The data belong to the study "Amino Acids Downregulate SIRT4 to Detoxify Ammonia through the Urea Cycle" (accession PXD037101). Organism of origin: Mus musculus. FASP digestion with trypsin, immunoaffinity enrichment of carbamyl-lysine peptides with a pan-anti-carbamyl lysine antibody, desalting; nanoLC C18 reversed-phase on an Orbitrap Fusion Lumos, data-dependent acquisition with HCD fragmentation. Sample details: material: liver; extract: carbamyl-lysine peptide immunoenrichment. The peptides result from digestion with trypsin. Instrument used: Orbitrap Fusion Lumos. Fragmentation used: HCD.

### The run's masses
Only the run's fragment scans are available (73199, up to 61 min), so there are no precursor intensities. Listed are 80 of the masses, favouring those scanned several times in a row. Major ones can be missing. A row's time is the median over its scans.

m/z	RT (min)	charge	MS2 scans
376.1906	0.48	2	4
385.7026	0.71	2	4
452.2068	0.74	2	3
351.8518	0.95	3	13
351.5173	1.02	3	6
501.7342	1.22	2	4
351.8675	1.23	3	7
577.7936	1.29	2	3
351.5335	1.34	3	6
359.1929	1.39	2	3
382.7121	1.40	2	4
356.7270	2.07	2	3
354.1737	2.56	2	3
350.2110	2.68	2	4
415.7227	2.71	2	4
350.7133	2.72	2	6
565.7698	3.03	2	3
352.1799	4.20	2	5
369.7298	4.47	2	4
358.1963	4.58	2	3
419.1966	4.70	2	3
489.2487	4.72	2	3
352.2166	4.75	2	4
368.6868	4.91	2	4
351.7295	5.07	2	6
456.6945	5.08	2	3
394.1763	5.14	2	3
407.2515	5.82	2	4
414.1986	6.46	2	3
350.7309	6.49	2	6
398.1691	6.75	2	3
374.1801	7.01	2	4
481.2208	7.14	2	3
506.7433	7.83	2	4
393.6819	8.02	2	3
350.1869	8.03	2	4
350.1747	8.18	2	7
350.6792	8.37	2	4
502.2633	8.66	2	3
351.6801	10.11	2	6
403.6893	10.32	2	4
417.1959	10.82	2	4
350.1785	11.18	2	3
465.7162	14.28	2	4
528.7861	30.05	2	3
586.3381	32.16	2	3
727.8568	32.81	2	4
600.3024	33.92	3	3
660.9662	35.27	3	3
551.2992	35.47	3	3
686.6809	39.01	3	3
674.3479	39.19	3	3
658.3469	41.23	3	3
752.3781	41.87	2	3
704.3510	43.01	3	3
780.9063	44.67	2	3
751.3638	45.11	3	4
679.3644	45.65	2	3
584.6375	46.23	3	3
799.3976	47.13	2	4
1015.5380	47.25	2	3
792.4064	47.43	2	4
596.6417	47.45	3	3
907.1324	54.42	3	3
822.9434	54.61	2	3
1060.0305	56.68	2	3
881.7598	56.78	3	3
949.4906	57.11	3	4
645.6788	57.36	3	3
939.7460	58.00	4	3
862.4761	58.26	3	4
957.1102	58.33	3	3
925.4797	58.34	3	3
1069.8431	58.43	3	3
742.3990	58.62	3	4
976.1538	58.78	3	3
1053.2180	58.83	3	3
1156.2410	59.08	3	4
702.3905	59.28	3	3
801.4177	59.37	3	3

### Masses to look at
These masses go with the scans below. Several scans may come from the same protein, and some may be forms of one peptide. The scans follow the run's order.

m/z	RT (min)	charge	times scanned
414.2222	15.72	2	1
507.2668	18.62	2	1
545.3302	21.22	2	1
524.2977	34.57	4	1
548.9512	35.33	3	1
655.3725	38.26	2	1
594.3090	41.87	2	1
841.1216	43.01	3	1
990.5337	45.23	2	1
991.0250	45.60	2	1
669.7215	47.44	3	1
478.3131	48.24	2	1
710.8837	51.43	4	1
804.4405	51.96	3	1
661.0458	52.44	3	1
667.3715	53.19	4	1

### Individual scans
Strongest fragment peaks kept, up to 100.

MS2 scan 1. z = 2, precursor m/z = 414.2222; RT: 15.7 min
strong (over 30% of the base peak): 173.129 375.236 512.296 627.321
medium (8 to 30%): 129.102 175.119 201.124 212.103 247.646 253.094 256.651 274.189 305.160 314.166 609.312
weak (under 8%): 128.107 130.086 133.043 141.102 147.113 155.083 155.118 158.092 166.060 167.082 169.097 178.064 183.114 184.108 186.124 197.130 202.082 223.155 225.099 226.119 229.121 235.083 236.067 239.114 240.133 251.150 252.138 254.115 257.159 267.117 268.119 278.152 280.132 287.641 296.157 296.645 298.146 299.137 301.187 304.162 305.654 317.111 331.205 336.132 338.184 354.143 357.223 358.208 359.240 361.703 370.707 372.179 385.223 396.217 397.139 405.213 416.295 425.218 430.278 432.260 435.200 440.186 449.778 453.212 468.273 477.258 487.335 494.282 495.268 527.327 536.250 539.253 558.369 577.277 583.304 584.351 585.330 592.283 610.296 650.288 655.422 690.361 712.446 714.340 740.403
Ranking:
- SLDHTVR: firm, 99%
Source protein: Peroxisomal bifunctional enzyme (Ehhadh, Q9DBM2) (or a close relative)
Identified fragments: 175.119 -> y1, 274.189 -> y2, 375.236 -> y3, 512.296 -> y4, 256.651 -> y4 2+, 627.321 -> y5, 314.166 -> y5 2+, 740.403 -> y6, 370.707 -> y6 2+, 201.124 -> b2, 453.212 -> b4, 158.092 -> y1-NH3, 257.159 -> y2-NH3, 357.223 -> y3-H2O, 358.208 -> y3-NH3, 494.282 -> y4-H2O, 495.268 -> y4-NH3, 247.646 -> y4-H2O 2+, 609.312 -> y5-H2O, 610.296 -> y5-NH3, 305.160 -> y5-H2O 2+, 305.654 -> y5-NH3 2+, 361.703 -> y6-H2O 2+, 183.114 -> b2-H2O, 435.200 -> b4-H2O, 536.250 -> b5-H2O, 173.129 -> a2, 425.218 -> a4, 405.213 -> parent-H2O 2+, 225.099 -> int(DH-CO), 229.121 -> int(LD), 239.114 -> int(HT), 253.094 -> int(DH), 336.132 -> int(DHT-H2O), 338.184 -> int(HTV), 354.143 -> int(DHT)

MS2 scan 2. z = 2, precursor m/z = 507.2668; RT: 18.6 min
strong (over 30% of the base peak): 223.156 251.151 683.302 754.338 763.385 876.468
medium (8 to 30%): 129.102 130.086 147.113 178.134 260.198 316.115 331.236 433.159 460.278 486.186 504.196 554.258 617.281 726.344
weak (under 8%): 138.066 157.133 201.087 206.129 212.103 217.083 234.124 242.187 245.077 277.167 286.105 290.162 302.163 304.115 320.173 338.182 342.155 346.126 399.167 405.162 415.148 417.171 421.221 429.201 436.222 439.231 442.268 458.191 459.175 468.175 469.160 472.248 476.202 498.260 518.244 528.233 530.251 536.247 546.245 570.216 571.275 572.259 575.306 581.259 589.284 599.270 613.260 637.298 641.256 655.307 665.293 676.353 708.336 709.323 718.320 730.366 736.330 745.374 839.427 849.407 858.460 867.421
Ranking:
- HISTDEALK: firm, 99%
Source protein: Peroxisomal bifunctional enzyme (Ehhadh, Q9DBM2)
Identified fragments: 147.113 -> y1, 260.198 -> y2, 331.236 -> y3, 460.278 -> y4, 575.306 -> y5, 676.353 -> y6, 763.385 -> y7, 876.468 -> y8, 251.151 -> b2, 338.182 -> b3, 439.231 -> b4, 554.258 -> b5, 683.302 -> b6, 342.155 -> b6 2+, 754.338 -> b7, 867.421 -> b8, 129.102 -> y1-H2O, 130.086 -> y1-NH3, 242.187 -> y2-H2O, 442.268 -> y4-H2O, 745.374 -> y7-H2O, 858.460 -> y8-H2O, 320.173 -> b3-H2O, 421.221 -> b4-H2O, 536.247 -> b5-H2O, 665.293 -> b6-H2O, 736.330 -> b7-H2O, 849.407 -> b8-H2O, 223.156 -> a2, 655.307 -> a6, 726.344 -> a7, 839.427 -> a8, 498.260 -> parent-H2O 2+, 201.087 -> int(EA), 217.083 -> int(TD), 245.077 -> int(DE), 286.105 -> int(STD-H2O), 304.115 -> int(STD), 316.115 -> int(DEA), 346.126 -> int(TDE), 429.201 -> int(DEAL), 433.159 -> int(STDE)

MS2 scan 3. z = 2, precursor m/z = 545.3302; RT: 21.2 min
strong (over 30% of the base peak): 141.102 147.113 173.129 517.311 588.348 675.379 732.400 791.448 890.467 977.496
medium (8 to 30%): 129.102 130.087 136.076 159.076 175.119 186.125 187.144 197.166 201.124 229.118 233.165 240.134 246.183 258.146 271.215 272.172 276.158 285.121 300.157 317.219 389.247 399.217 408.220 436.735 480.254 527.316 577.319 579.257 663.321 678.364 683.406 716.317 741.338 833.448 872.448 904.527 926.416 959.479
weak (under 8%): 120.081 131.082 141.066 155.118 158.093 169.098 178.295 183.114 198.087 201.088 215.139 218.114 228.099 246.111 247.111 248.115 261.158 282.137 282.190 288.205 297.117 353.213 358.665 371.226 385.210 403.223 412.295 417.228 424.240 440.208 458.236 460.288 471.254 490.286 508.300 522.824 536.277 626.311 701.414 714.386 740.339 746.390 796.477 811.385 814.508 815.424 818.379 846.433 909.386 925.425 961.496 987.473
Ranking:
- K(+57.02)IITSTLEK: good, 85%
- (+57.02)-KIITSTLEK: speculative, 5%
Source protein: Peroxisomal bifunctional enzyme (Ehhadh, Q9DBM2)
Identified fragments for the leading candidate: 147.113 -> y1, 276.158 -> y2, 389.247 -> y3, 490.286 -> y4, 577.319 -> y5, 678.364 -> y6, 791.448 -> y7, 904.527 -> y8, 412.295 -> b3, 701.414 -> b6, 814.508 -> b7, 129.102 -> y1-H2O, 130.087 -> y1-NH3, 258.146 -> y2-H2O, 371.226 -> y3-H2O, 683.406 -> b6-H2O, 796.477 -> b7-H2O, 271.215 -> a2

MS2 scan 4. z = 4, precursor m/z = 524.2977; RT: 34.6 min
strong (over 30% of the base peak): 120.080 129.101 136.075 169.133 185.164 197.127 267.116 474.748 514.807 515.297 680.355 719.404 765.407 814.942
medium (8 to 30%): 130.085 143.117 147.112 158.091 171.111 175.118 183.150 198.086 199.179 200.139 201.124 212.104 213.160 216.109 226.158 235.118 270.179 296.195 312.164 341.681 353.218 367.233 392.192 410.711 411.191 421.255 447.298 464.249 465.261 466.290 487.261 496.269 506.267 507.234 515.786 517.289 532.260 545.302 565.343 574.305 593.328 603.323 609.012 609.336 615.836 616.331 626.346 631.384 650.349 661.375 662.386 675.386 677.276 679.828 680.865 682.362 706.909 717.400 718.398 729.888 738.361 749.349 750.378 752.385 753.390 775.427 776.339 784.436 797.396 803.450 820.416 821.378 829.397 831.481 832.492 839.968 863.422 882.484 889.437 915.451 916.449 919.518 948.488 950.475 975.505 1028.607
Ranking:
- VGIPVVAVESDPKQLDTAKK: good, 90%
Source protein: Peroxisomal bifunctional enzyme (Ehhadh, Q9DBM2)
Identified fragments: 147.112 -> y1, 447.298 -> y4, 803.450 -> y7, 1028.607 -> y9, 514.807 -> y9 2+, 615.836 -> y11 2+, 680.355 -> y12 2+, 729.888 -> y13 2+, 765.407 -> y14 2+, 814.942 -> y15 2+, 609.012 -> y17 3+, 270.179 -> b3, 367.233 -> b4, 130.085 -> y1-NH3, 129.101 -> a2, 296.195 -> int(PVV)

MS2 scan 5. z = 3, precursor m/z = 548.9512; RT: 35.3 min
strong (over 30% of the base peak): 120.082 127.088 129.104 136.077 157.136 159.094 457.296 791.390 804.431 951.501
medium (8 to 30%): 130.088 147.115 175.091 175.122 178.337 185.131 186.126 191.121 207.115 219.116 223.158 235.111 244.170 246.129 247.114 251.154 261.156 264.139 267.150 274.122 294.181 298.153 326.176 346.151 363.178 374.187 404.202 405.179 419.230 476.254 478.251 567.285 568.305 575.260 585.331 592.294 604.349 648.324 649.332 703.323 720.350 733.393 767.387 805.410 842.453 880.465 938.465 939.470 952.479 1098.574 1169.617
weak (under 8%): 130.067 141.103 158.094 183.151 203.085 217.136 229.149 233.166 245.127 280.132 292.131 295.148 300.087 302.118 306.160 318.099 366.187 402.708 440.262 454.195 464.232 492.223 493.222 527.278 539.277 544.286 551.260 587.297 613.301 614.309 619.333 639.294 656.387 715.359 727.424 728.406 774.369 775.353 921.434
Ranking:
- ALQYAFFAEK(+57.02)SANK: good, 90%
Source protein: Peroxisomal bifunctional enzyme (Ehhadh, Q9DBM2)
Identified fragments: 147.115 -> y1, 261.156 -> y2, 419.230 -> y4, 604.349 -> y5, 733.393 -> y6, 804.431 -> y7, 951.501 -> y8, 1098.574 -> y9, 1169.617 -> y10, 185.131 -> b2, 476.254 -> b4, 129.104 -> y1-H2O, 130.088 -> y1-NH3, 157.136 -> a2, 366.187 -> int(AFF), 120.082 -> Imm-F, 136.077 -> Imm-Y

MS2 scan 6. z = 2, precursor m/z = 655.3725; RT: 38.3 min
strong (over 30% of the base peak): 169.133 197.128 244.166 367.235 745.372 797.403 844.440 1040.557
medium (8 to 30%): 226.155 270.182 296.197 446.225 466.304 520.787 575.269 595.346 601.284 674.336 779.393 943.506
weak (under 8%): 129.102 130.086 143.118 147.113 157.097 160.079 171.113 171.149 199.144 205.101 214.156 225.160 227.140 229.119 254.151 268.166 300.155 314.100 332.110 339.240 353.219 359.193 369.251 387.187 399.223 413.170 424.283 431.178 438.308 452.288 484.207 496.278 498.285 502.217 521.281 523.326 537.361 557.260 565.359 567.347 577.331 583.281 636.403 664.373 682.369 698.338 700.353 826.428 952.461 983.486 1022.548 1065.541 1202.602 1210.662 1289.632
Relative to scan 4, this peptide measures about 784.43 Da lighter. The peaks in common include that scan's b3, b4 and y1.
Ranking:
- VGIPVVAVESDPK: firm, 99%
Source protein: Peroxisomal bifunctional enzyme (Ehhadh, Q9DBM2)
Identified fragments: 147.113 -> y1, 244.166 -> y2, 359.193 -> y3, 446.225 -> y4, 575.269 -> y5, 674.336 -> y6, 745.372 -> y7, 844.440 -> y8, 943.506 -> y9, 1040.557 -> y10, 520.787 -> y10 2+, 577.331 -> y11 2+, 1210.662 -> y12, 157.097 -> b2, 270.182 -> b3, 367.235 -> b4, 466.304 -> b5, 636.403 -> b7, 130.086 -> y1-NH3, 226.155 -> y2-H2O, 227.140 -> y2-NH3, 557.260 -> y5-H2O, 826.428 -> y8-H2O, 1022.548 -> y10-H2O, 129.102 -> a2, 339.240 -> a4, 438.308 -> a5, 143.118 -> int(GI-CO), 169.133 -> int(PV-CO), 171.113 -> int(GI), 171.149 -> int(VV-CO), 197.128 -> int(PV), 199.144 -> int(VV), 229.119 -> int(VE), 268.166 -> int(GIP), 296.197 -> int(PVV), 300.155 -> int(AVE), 314.100 -> int(ESD-H2O), 332.110 -> int(ESD), 369.251 -> int(VVAV), 387.187 -> int(AVES), 399.223 -> int(VAVE), 431.178 -> int(VESD), 595.346 -> int(PVVAVE)

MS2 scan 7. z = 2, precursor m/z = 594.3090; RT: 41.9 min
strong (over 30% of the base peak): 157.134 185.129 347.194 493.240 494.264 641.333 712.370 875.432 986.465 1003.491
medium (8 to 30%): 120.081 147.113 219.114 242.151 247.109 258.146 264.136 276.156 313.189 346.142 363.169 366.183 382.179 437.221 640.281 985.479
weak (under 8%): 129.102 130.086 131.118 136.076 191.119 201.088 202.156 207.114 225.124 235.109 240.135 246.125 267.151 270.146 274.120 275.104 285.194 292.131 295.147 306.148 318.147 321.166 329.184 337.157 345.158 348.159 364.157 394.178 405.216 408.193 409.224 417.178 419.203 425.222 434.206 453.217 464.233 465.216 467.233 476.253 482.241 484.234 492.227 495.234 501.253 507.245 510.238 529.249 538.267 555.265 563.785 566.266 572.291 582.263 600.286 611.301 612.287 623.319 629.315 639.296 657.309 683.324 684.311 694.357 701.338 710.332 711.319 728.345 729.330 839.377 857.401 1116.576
Relative to scan 5, this peptide measures about 457.23 Da lighter. The peaks in common include that scan's b2, b4 and y1. Shifted by that mass: scan 5's y7 to 347.194 (y3 here), y8 to 494.264 (y4 here), y9 to 641.333 (y5 here).
Ranking:
- ALQYAFFAEK: firm, 99%
Source protein: Peroxisomal bifunctional enzyme (Ehhadh, Q9DBM2)
Identified fragments: 147.113 -> y1, 276.156 -> y2, 347.194 -> y3, 494.264 -> y4, 641.333 -> y5, 321.166 -> y5 2+, 712.370 -> y6, 875.432 -> y7, 1003.491 -> y8, 1116.576 -> y9, 185.129 -> b2, 313.189 -> b3, 476.253 -> b4, 694.357 -> b6, 129.102 -> y1-H2O, 130.086 -> y1-NH3, 258.146 -> y2-H2O, 329.184 -> y3-H2O, 623.319 -> y5-H2O, 985.479 -> y8-H2O, 986.465 -> y8-NH3, 493.240 -> y8-H2O 2+, 157.134 -> a2, 285.194 -> a3, 191.119 -> int(AF-CO), 201.088 -> int(AE), 207.114 -> int(YA-CO), 219.114 -> int(AF), 235.109 -> int(YA), 242.151 -> int(LQ), 264.136 -> int(QY-CO), 267.151 -> int(FF-CO), 292.131 -> int(QY), 295.147 -> int(FF), 348.159 -> int(FAE), 363.169 -> int(QYA), 366.183 -> int(AFF), 382.179 -> int(YAF), 405.216 -> int(LQY), 437.221 -> int(AFFA), 510.238 -> int(QYAF), 529.249 -> int(YAFF), 120.081 -> Imm-F, 136.076 -> Imm-Y

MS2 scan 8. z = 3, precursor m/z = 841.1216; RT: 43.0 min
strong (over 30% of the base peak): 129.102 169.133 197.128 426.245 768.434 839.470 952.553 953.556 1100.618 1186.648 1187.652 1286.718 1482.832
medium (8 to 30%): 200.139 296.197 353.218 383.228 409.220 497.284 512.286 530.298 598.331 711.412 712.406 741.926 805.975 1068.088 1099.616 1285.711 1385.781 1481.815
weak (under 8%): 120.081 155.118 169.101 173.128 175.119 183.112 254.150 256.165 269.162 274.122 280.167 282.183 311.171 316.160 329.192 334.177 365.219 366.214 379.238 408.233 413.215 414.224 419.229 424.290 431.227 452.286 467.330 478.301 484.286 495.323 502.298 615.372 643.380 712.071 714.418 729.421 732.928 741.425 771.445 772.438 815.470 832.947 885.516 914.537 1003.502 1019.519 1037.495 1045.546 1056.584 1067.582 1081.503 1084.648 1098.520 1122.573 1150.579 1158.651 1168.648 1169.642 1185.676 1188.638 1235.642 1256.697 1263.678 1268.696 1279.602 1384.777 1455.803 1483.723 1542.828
Ranking: no reliable match

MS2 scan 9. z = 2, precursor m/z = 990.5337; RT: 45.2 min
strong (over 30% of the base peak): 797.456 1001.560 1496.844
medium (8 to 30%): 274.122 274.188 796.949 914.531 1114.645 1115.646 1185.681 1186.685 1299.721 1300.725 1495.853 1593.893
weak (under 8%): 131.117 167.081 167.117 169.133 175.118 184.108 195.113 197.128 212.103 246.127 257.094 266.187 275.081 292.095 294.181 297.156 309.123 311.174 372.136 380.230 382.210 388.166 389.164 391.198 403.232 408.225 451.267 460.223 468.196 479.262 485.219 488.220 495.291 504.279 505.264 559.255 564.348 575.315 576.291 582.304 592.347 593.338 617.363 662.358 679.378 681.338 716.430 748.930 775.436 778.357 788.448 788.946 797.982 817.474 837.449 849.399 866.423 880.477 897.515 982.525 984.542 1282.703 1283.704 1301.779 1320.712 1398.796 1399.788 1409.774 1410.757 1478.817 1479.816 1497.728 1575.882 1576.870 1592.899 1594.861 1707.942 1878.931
Ranking:
- LC(+57.02)NPPVNAISPTVITEVR: firm, 99%
Source protein: Peroxisomal bifunctional enzyme (Ehhadh, Q9DBM2)
Identified fragments: 175.118 -> y1, 274.188 -> y2, 403.232 -> y3, 504.279 -> y4, 617.363 -> y5, 716.430 -> y6, 817.474 -> y7, 914.531 -> y8, 1001.560 -> y9, 1114.645 -> y10, 1185.681 -> y11, 593.338 -> y11 2+, 1299.721 -> y12, 1398.796 -> y13, 1495.853 -> y14, 1592.899 -> y15, 796.949 -> y15 2+, 274.122 -> b2, 388.166 -> b3, 485.219 -> b4, 681.338 -> b6, 866.423 -> b8, 897.515 -> y8-NH3, 984.542 -> y9-NH3, 1282.703 -> y12-NH3, 1478.817 -> y14-NH3, 1575.882 -> y15-NH3, 788.448 -> y15-NH3 2+, 468.196 -> b4-NH3, 778.357 -> b7-NH3, 849.399 -> b8-NH3, 246.127 -> a2, 294.181 -> int(PPV), 311.174 -> int(PVN), 372.136 -> int(C(+57.02)NP), 382.210 -> int(PVNA), 408.225 -> int(NPPV), 479.262 -> int(PPVNA), 495.291 -> int(PVNAI), 592.347 -> int(PPVNAI), 788.946 -> y15-NH3 2+ iso1, 1115.646 -> y10 iso1, 1186.685 -> y11 iso1, 1283.704 -> y12-NH3 iso1, 1479.816 -> y14-NH3 iso1

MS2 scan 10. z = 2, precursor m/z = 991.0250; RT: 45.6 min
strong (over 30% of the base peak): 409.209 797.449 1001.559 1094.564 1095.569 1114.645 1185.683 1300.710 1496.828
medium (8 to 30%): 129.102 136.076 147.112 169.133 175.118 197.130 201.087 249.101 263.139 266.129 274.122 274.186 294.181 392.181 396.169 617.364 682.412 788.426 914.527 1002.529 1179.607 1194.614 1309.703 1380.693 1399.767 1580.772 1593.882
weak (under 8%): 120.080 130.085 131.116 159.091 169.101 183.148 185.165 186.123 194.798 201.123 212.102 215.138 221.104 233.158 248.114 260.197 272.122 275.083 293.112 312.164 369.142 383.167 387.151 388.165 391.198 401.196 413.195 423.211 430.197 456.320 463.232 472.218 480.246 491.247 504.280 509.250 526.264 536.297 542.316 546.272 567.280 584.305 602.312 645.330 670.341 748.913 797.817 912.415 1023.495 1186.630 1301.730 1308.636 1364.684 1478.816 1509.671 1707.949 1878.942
Compared with scan 9, the neutral mass is about 0.98 Da heavier. The peaks in common include scan 9's y1, y2, y4, y5, y8, y9, y10 and y11. Shifted by that mass, divided by the ion's charge: scan 9's y12 to 1300.710, y13 to 1399.767, y14 to 1496.828, y15 to 1593.882, y15 2+ to 797.449.
Ranking:
- LC(+57.02)NPPVN(+0.98)AISPTVITEVR: firm, 99%
Source protein: Peroxisomal bifunctional enzyme (Ehhadh, Q9DBM2)
Identified fragments: 175.118 -> y1, 274.186 -> y2, 504.280 -> y4, 617.364 -> y5, 914.527 -> y8, 1001.559 -> y9, 1114.645 -> y10, 1185.683 -> y11, 1300.710 -> y12, 1399.767 -> y13, 1496.828 -> y14, 748.913 -> y14 2+, 1593.882 -> y15, 797.449 -> y15 2+, 274.122 -> b2, 388.165 -> b3, 1364.684 -> b13, 1478.816 -> y14-H2O, 169.133 -> int(PV-CO), 197.130 -> int(PV), 201.123 -> int(IS), 212.102 -> int(NP), 215.138 -> int(IT), 294.181 -> int(PPV), 409.209 -> int(PPVN(+0.98)), 480.246 -> int(PPVN(+0.98)A)

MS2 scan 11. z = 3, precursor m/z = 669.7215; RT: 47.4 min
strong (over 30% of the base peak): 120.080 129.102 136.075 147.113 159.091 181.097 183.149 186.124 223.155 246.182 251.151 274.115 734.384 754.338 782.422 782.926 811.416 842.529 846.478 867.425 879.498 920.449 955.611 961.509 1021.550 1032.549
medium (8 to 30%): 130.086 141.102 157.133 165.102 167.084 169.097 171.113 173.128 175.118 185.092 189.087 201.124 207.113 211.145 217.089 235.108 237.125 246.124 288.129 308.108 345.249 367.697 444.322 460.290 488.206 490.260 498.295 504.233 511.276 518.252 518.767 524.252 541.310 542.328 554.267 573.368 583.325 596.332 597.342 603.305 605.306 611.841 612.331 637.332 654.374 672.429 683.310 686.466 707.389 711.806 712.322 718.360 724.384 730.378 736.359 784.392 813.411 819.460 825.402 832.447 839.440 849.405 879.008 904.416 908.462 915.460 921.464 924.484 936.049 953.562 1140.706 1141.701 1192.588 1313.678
Compared with scan 2, this peptide measures about 993.62 Da heavier. Shared peaks include scan 2's b2, b5, b6, b7, b8 and y1.
Ranking:
- HISTDEALK(+57.02)LGILDVVVK: good, 90%
Source protein: Peroxisomal bifunctional enzyme (Ehhadh, Q9DBM2)
Identified fragments: 147.113 -> y1, 246.182 -> y2, 345.249 -> y3, 173.128 -> y3 2+, 444.322 -> y4, 672.429 -> y6, 842.529 -> y8, 955.611 -> y9, 879.008 -> y16 2+, 251.151 -> b2, 554.267 -> b5, 683.310 -> b6, 754.338 -> b7, 867.425 -> b8, 583.325 -> b10 2+, 782.422 -> b14 2+, 129.102 -> y1-H2O, 130.086 -> y1-NH3, 542.328 -> y5-NH3, 849.405 -> b8-H2O, 518.252 -> b9-NH3 2+, 603.305 -> b11-NH3 2+, 223.155 -> a2, 782.926 -> b14 2+ iso1

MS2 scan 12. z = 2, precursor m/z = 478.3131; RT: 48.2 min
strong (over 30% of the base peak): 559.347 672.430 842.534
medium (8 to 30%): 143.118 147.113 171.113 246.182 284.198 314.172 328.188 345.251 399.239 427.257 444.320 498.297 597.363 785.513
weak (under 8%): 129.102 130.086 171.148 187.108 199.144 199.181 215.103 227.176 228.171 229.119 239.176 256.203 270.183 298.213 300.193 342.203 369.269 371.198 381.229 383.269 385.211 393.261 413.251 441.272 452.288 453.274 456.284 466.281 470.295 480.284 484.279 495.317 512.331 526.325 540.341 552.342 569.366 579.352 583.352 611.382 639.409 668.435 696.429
Against scan 11, this peptide measures about 1051.53 Da lighter. Shared peaks include that scan's y1, y2, y3, y4, y6 and y8.
Ranking:
- LGILDVVVK: firm, 99%
Source protein: Peroxisomal bifunctional enzyme (Ehhadh, Q9DBM2)
Identified fragments: 147.113 -> y1, 246.182 -> y2, 345.251 -> y3, 444.320 -> y4, 559.347 -> y5, 672.430 -> y6, 785.513 -> y7, 393.261 -> y7 2+, 842.534 -> y8, 171.113 -> b2, 284.198 -> b3, 611.382 -> b6, 129.102 -> y1-H2O, 130.086 -> y1-NH3, 228.171 -> y2-H2O, 143.118 -> a2, 256.203 -> a3, 171.148 -> int(VV-CO), 187.108 -> int(DV-CO), 199.144 -> int(VV), 199.181 -> int(IL-CO), 215.103 -> int(DV), 227.176 -> int(IL), 229.119 -> int(LD), 298.213 -> int(VVV), 314.172 -> int(DVV), 328.188 -> int(LDV), 342.203 -> int(ILD), 427.257 -> int(LDVV), 441.272 -> int(ILDV)

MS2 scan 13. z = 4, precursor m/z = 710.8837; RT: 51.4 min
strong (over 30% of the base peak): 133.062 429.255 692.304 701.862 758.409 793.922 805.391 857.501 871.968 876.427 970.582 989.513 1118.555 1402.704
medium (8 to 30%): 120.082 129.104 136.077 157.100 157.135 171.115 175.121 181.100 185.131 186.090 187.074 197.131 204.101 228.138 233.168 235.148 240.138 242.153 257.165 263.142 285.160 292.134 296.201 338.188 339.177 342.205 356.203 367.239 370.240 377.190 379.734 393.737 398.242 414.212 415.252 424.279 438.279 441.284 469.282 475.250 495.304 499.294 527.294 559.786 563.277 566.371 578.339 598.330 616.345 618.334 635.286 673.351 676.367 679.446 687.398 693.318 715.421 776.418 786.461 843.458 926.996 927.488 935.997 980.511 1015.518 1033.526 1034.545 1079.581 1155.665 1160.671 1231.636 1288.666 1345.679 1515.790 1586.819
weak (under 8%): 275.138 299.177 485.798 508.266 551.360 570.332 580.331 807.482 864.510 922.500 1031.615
Ranking:
- YQKPVVAAIQGVALGGGLELALGC(+57.02)HYR: firm, 99%
Source protein: Peroxisomal bifunctional enzyme (Ehhadh, Q9DBM2)
Identified fragments: 175.121 -> y1, 338.188 -> y2, 475.250 -> y3, 635.286 -> y4, 692.304 -> y5, 805.391 -> y6, 876.427 -> y7, 989.513 -> y8, 1118.555 -> y9, 559.786 -> y9 2+, 1231.636 -> y10, 1288.666 -> y11, 1345.679 -> y12, 673.351 -> y12 2+, 1402.704 -> y13, 701.862 -> y13 2+, 1515.790 -> y14, 758.409 -> y14 2+, 1586.819 -> y15, 793.922 -> y15 2+, 843.458 -> y16 2+, 871.968 -> y17 2+, 935.997 -> y18 2+, 292.134 -> b2, 616.345 -> b5, 715.421 -> b6, 786.461 -> b7, 393.737 -> b7 2+, 857.501 -> b8, 429.255 -> b8 2+, 970.582 -> b9, 485.798 -> b9 2+, 1155.665 -> b11, 578.339 -> b11 2+, 926.996 -> y18-H2O 2+, 927.488 -> y18-NH3 2+, 129.104 -> int(GV-CO), 157.100 -> int(GV), 157.135 -> int(AI-CO), 171.115 -> int(VA), 185.131 -> int(AI), 186.090 -> int(QG), 197.131 -> int(PV), 228.138 -> int(GVA), 242.153 -> int(IQ), 257.165 -> int(QK), 285.160 -> int(QGV), 296.201 -> int(PVV), 299.177 -> int(IQG), 367.239 -> int(PVVA), 398.242 -> int(IQGV), 438.279 -> int(PVVAA), 551.360 -> int(PVVAAI), 136.077 -> Imm-Y

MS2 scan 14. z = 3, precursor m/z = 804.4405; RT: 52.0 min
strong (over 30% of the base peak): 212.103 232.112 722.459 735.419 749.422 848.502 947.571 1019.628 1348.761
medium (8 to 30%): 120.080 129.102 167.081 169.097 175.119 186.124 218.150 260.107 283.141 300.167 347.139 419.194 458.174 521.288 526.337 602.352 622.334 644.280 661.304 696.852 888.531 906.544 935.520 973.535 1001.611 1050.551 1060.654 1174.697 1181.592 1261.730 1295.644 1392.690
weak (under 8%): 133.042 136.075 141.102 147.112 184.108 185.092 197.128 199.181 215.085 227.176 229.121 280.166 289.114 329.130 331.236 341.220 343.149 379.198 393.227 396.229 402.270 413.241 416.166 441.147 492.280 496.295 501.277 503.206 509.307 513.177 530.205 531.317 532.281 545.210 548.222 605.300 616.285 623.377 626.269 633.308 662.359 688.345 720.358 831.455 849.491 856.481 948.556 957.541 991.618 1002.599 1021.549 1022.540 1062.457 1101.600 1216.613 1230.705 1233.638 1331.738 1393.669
Ranking:
- ILNK(+57.02)PVPSLPNMDSVFAEAIAK: good, 90%
Source protein: Peroxisomal bifunctional enzyme (Ehhadh, Q9DBM2)
Identified fragments: 147.112 -> y1, 218.150 -> y2, 331.236 -> y3, 402.270 -> y4, 531.317 -> y5, 602.352 -> y6, 749.422 -> y7, 848.502 -> y8, 935.520 -> y9, 1050.551 -> y10, 1181.592 -> y11, 1295.644 -> y12, 1392.690 -> y13, 696.852 -> y13 2+, 227.176 -> b2, 341.220 -> b3, 526.337 -> b4, 722.459 -> b6, 906.544 -> b8, 1019.628 -> b9, 1230.705 -> b11, 129.102 -> y1-H2O, 831.455 -> y8-NH3, 688.345 -> y13-NH3 2+, 509.307 -> b4-NH3, 888.531 -> b8-H2O, 1001.611 -> b9-H2O, 1002.599 -> b9-NH3, 199.181 -> a2, 419.194 -> int(FAEA), 458.174 -> int(PNMD), 120.080 -> Imm-F

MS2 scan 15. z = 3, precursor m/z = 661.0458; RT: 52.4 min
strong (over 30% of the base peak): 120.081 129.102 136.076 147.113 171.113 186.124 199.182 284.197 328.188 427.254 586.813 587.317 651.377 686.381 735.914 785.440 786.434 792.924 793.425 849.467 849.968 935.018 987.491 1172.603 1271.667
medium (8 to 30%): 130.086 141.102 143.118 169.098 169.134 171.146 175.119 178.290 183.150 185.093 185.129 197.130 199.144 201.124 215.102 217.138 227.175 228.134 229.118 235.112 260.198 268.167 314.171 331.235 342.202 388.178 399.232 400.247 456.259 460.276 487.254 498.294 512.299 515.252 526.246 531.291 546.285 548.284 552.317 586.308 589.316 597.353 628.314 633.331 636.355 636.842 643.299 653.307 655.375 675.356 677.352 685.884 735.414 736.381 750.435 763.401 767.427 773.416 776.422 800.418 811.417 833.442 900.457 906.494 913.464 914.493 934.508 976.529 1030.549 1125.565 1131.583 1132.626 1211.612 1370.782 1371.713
Against scan 12, the neutral mass is about 1025.50 Da heavier. Recurring here: that scan's b2, b3 and y1. Moved by the same mass: that scan's y2 to 1271.667 (y11 here).
Ranking:
- LGILDVVVK(+57.02)SDPVEEAIK: good, 90%
Source protein: Peroxisomal bifunctional enzyme (Ehhadh, Q9DBM2)
Identified fragments: 147.113 -> y1, 260.198 -> y2, 331.235 -> y3, 460.276 -> y4, 589.316 -> y5, 785.440 -> y7, 900.457 -> y8, 987.491 -> y9, 1172.603 -> y10, 586.813 -> y10 2+, 1271.667 -> y11, 636.355 -> y11 2+, 685.884 -> y12 2+, 735.414 -> y13 2+, 792.924 -> y14 2+, 849.467 -> y15 2+, 934.508 -> y17 2+, 171.113 -> b2, 284.197 -> b3, 512.299 -> b5, 129.102 -> y1-H2O, 130.086 -> y1-NH3, 767.427 -> y7-H2O, 143.118 -> a2, 655.375 -> parent-NH3 3+, 314.171 -> int(DVV), 328.188 -> int(LDV), 342.202 -> int(ILD), 427.254 -> int(LDVV), 487.254 -> int(VK(+57.02)SD), 587.317 -> y10 2+ iso1, 686.381 -> y12 2+ iso1, 849.968 -> y15 2+ iso1

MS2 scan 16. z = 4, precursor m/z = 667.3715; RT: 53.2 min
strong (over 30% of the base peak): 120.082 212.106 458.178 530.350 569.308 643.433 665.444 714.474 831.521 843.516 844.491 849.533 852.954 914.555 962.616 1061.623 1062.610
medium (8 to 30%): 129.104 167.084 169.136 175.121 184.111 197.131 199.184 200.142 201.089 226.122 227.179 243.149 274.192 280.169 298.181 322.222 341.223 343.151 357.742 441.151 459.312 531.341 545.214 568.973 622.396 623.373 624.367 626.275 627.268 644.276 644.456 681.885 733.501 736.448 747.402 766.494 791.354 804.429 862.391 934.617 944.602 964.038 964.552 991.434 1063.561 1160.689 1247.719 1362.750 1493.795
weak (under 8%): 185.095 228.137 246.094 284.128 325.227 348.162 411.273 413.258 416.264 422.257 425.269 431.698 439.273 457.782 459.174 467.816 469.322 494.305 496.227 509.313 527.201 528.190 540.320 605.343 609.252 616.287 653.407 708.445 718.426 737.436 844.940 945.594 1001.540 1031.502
Ranking:
- ILNKPVPSLPNMDSVFAEAIAK(+57.02)VR: good, 90%
Source protein: Peroxisomal bifunctional enzyme (Ehhadh, Q9DBM2)
Identified fragments: 175.121 -> y1, 274.192 -> y2, 459.312 -> y3, 530.350 -> y4, 643.433 -> y5, 322.222 -> y5 2+, 714.474 -> y6, 357.742 -> y6 2+, 843.516 -> y7, 422.257 -> y7 2+, 914.555 -> y8, 457.782 -> y8 2+, 1061.623 -> y9, 1160.689 -> y10, 1247.719 -> y11, 624.367 -> y11 2+, 1362.750 -> y12, 681.885 -> y12 2+, 1493.795 -> y13, 747.402 -> y13 2+, 804.429 -> y14 2+, 852.954 -> y15 2+, 568.973 -> y15 3+, 1001.540 -> y18 2+, 227.179 -> b2, 341.223 -> b3, 469.322 -> b4, 665.444 -> b6, 849.533 -> b8, 425.269 -> b8 2+, 962.616 -> b9, 413.258 -> y7-H2O 2+, 831.521 -> b8-H2O, 416.264 -> b8-H2O 2+, 944.602 -> b9-H2O, 945.594 -> b9-NH3, 199.184 -> a2, 934.617 -> a9, 167.084 -> int(PS-H2O), 169.136 -> int(PV-CO), 184.111 -> int(PN-CO), 185.095 -> int(PS), 197.131 -> int(PV), 200.142 -> int(LN-CO), 201.089 -> int(AE), 212.106 -> int(PN), 228.137 -> int(LN), 243.149 -> int(NK), 246.094 -> int(NM), 280.169 -> int(PSL-H2O), 298.181 -> int(PSL), 325.227 -> int(KPV), 343.151 -> int(PNM), 348.162 -> int(FAE), 439.273 -> int(NKPV), 458.178 -> int(PNMD), 494.305 -> int(PVPSL), 545.214 -> int(PNMDS), 120.082 -> Imm-F, 569.308 -> y15 3+ iso1

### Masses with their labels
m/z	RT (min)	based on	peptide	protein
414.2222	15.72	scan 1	SLDHTVR	Ehhadh (or a close relative)
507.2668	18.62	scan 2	HISTDEALK	Ehhadh
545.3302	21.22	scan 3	K(+57.02)IITSTLEK (site uncertain)	Ehhadh
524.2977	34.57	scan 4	VGIPVVAVESDPKQLDTAKK	Ehhadh
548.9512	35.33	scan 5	ALQYAFFAEK(+57.02)SANK	Ehhadh
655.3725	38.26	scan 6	VGIPVVAVESDPK	Ehhadh
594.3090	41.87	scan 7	ALQYAFFAEK	Ehhadh
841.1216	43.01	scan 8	unknown	-
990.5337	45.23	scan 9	LC(+57.02)NPPVNAISPTVITEVR	Ehhadh
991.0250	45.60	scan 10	LC(+57.02)NPPVN(+0.98)AISPTVITEVR	Ehhadh
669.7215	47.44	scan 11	HISTDEALK(+57.02)LGILDVVVK	Ehhadh
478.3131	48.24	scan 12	LGILDVVVK	Ehhadh
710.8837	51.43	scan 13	YQKPVVAAIQGVALGGGLELALGC(+57.02)HYR	Ehhadh
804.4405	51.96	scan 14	ILNK(+57.02)PVPSLPNMDSVFAEAIAK	Ehhadh
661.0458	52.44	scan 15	LGILDVVVK(+57.02)SDPVEEAIK	Ehhadh
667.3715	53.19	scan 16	ILNKPVPSLPNMDSVFAEAIAK(+57.02)VR	Ehhadh

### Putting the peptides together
- Scans 1, 2, 3, 4, 5, 6, 7, 9, 10, 11, 12, 13, 14, 15 and 16: 14 peptides of Peroxisomal bifunctional enzyme (Ehhadh, Q9DBM2). These scans cover residues 16-33, 40-46, 84-110, 155-181, 196-219, 265-278 and 317-344 of its 718 residues. 1 of the peptides could also come from a close relative.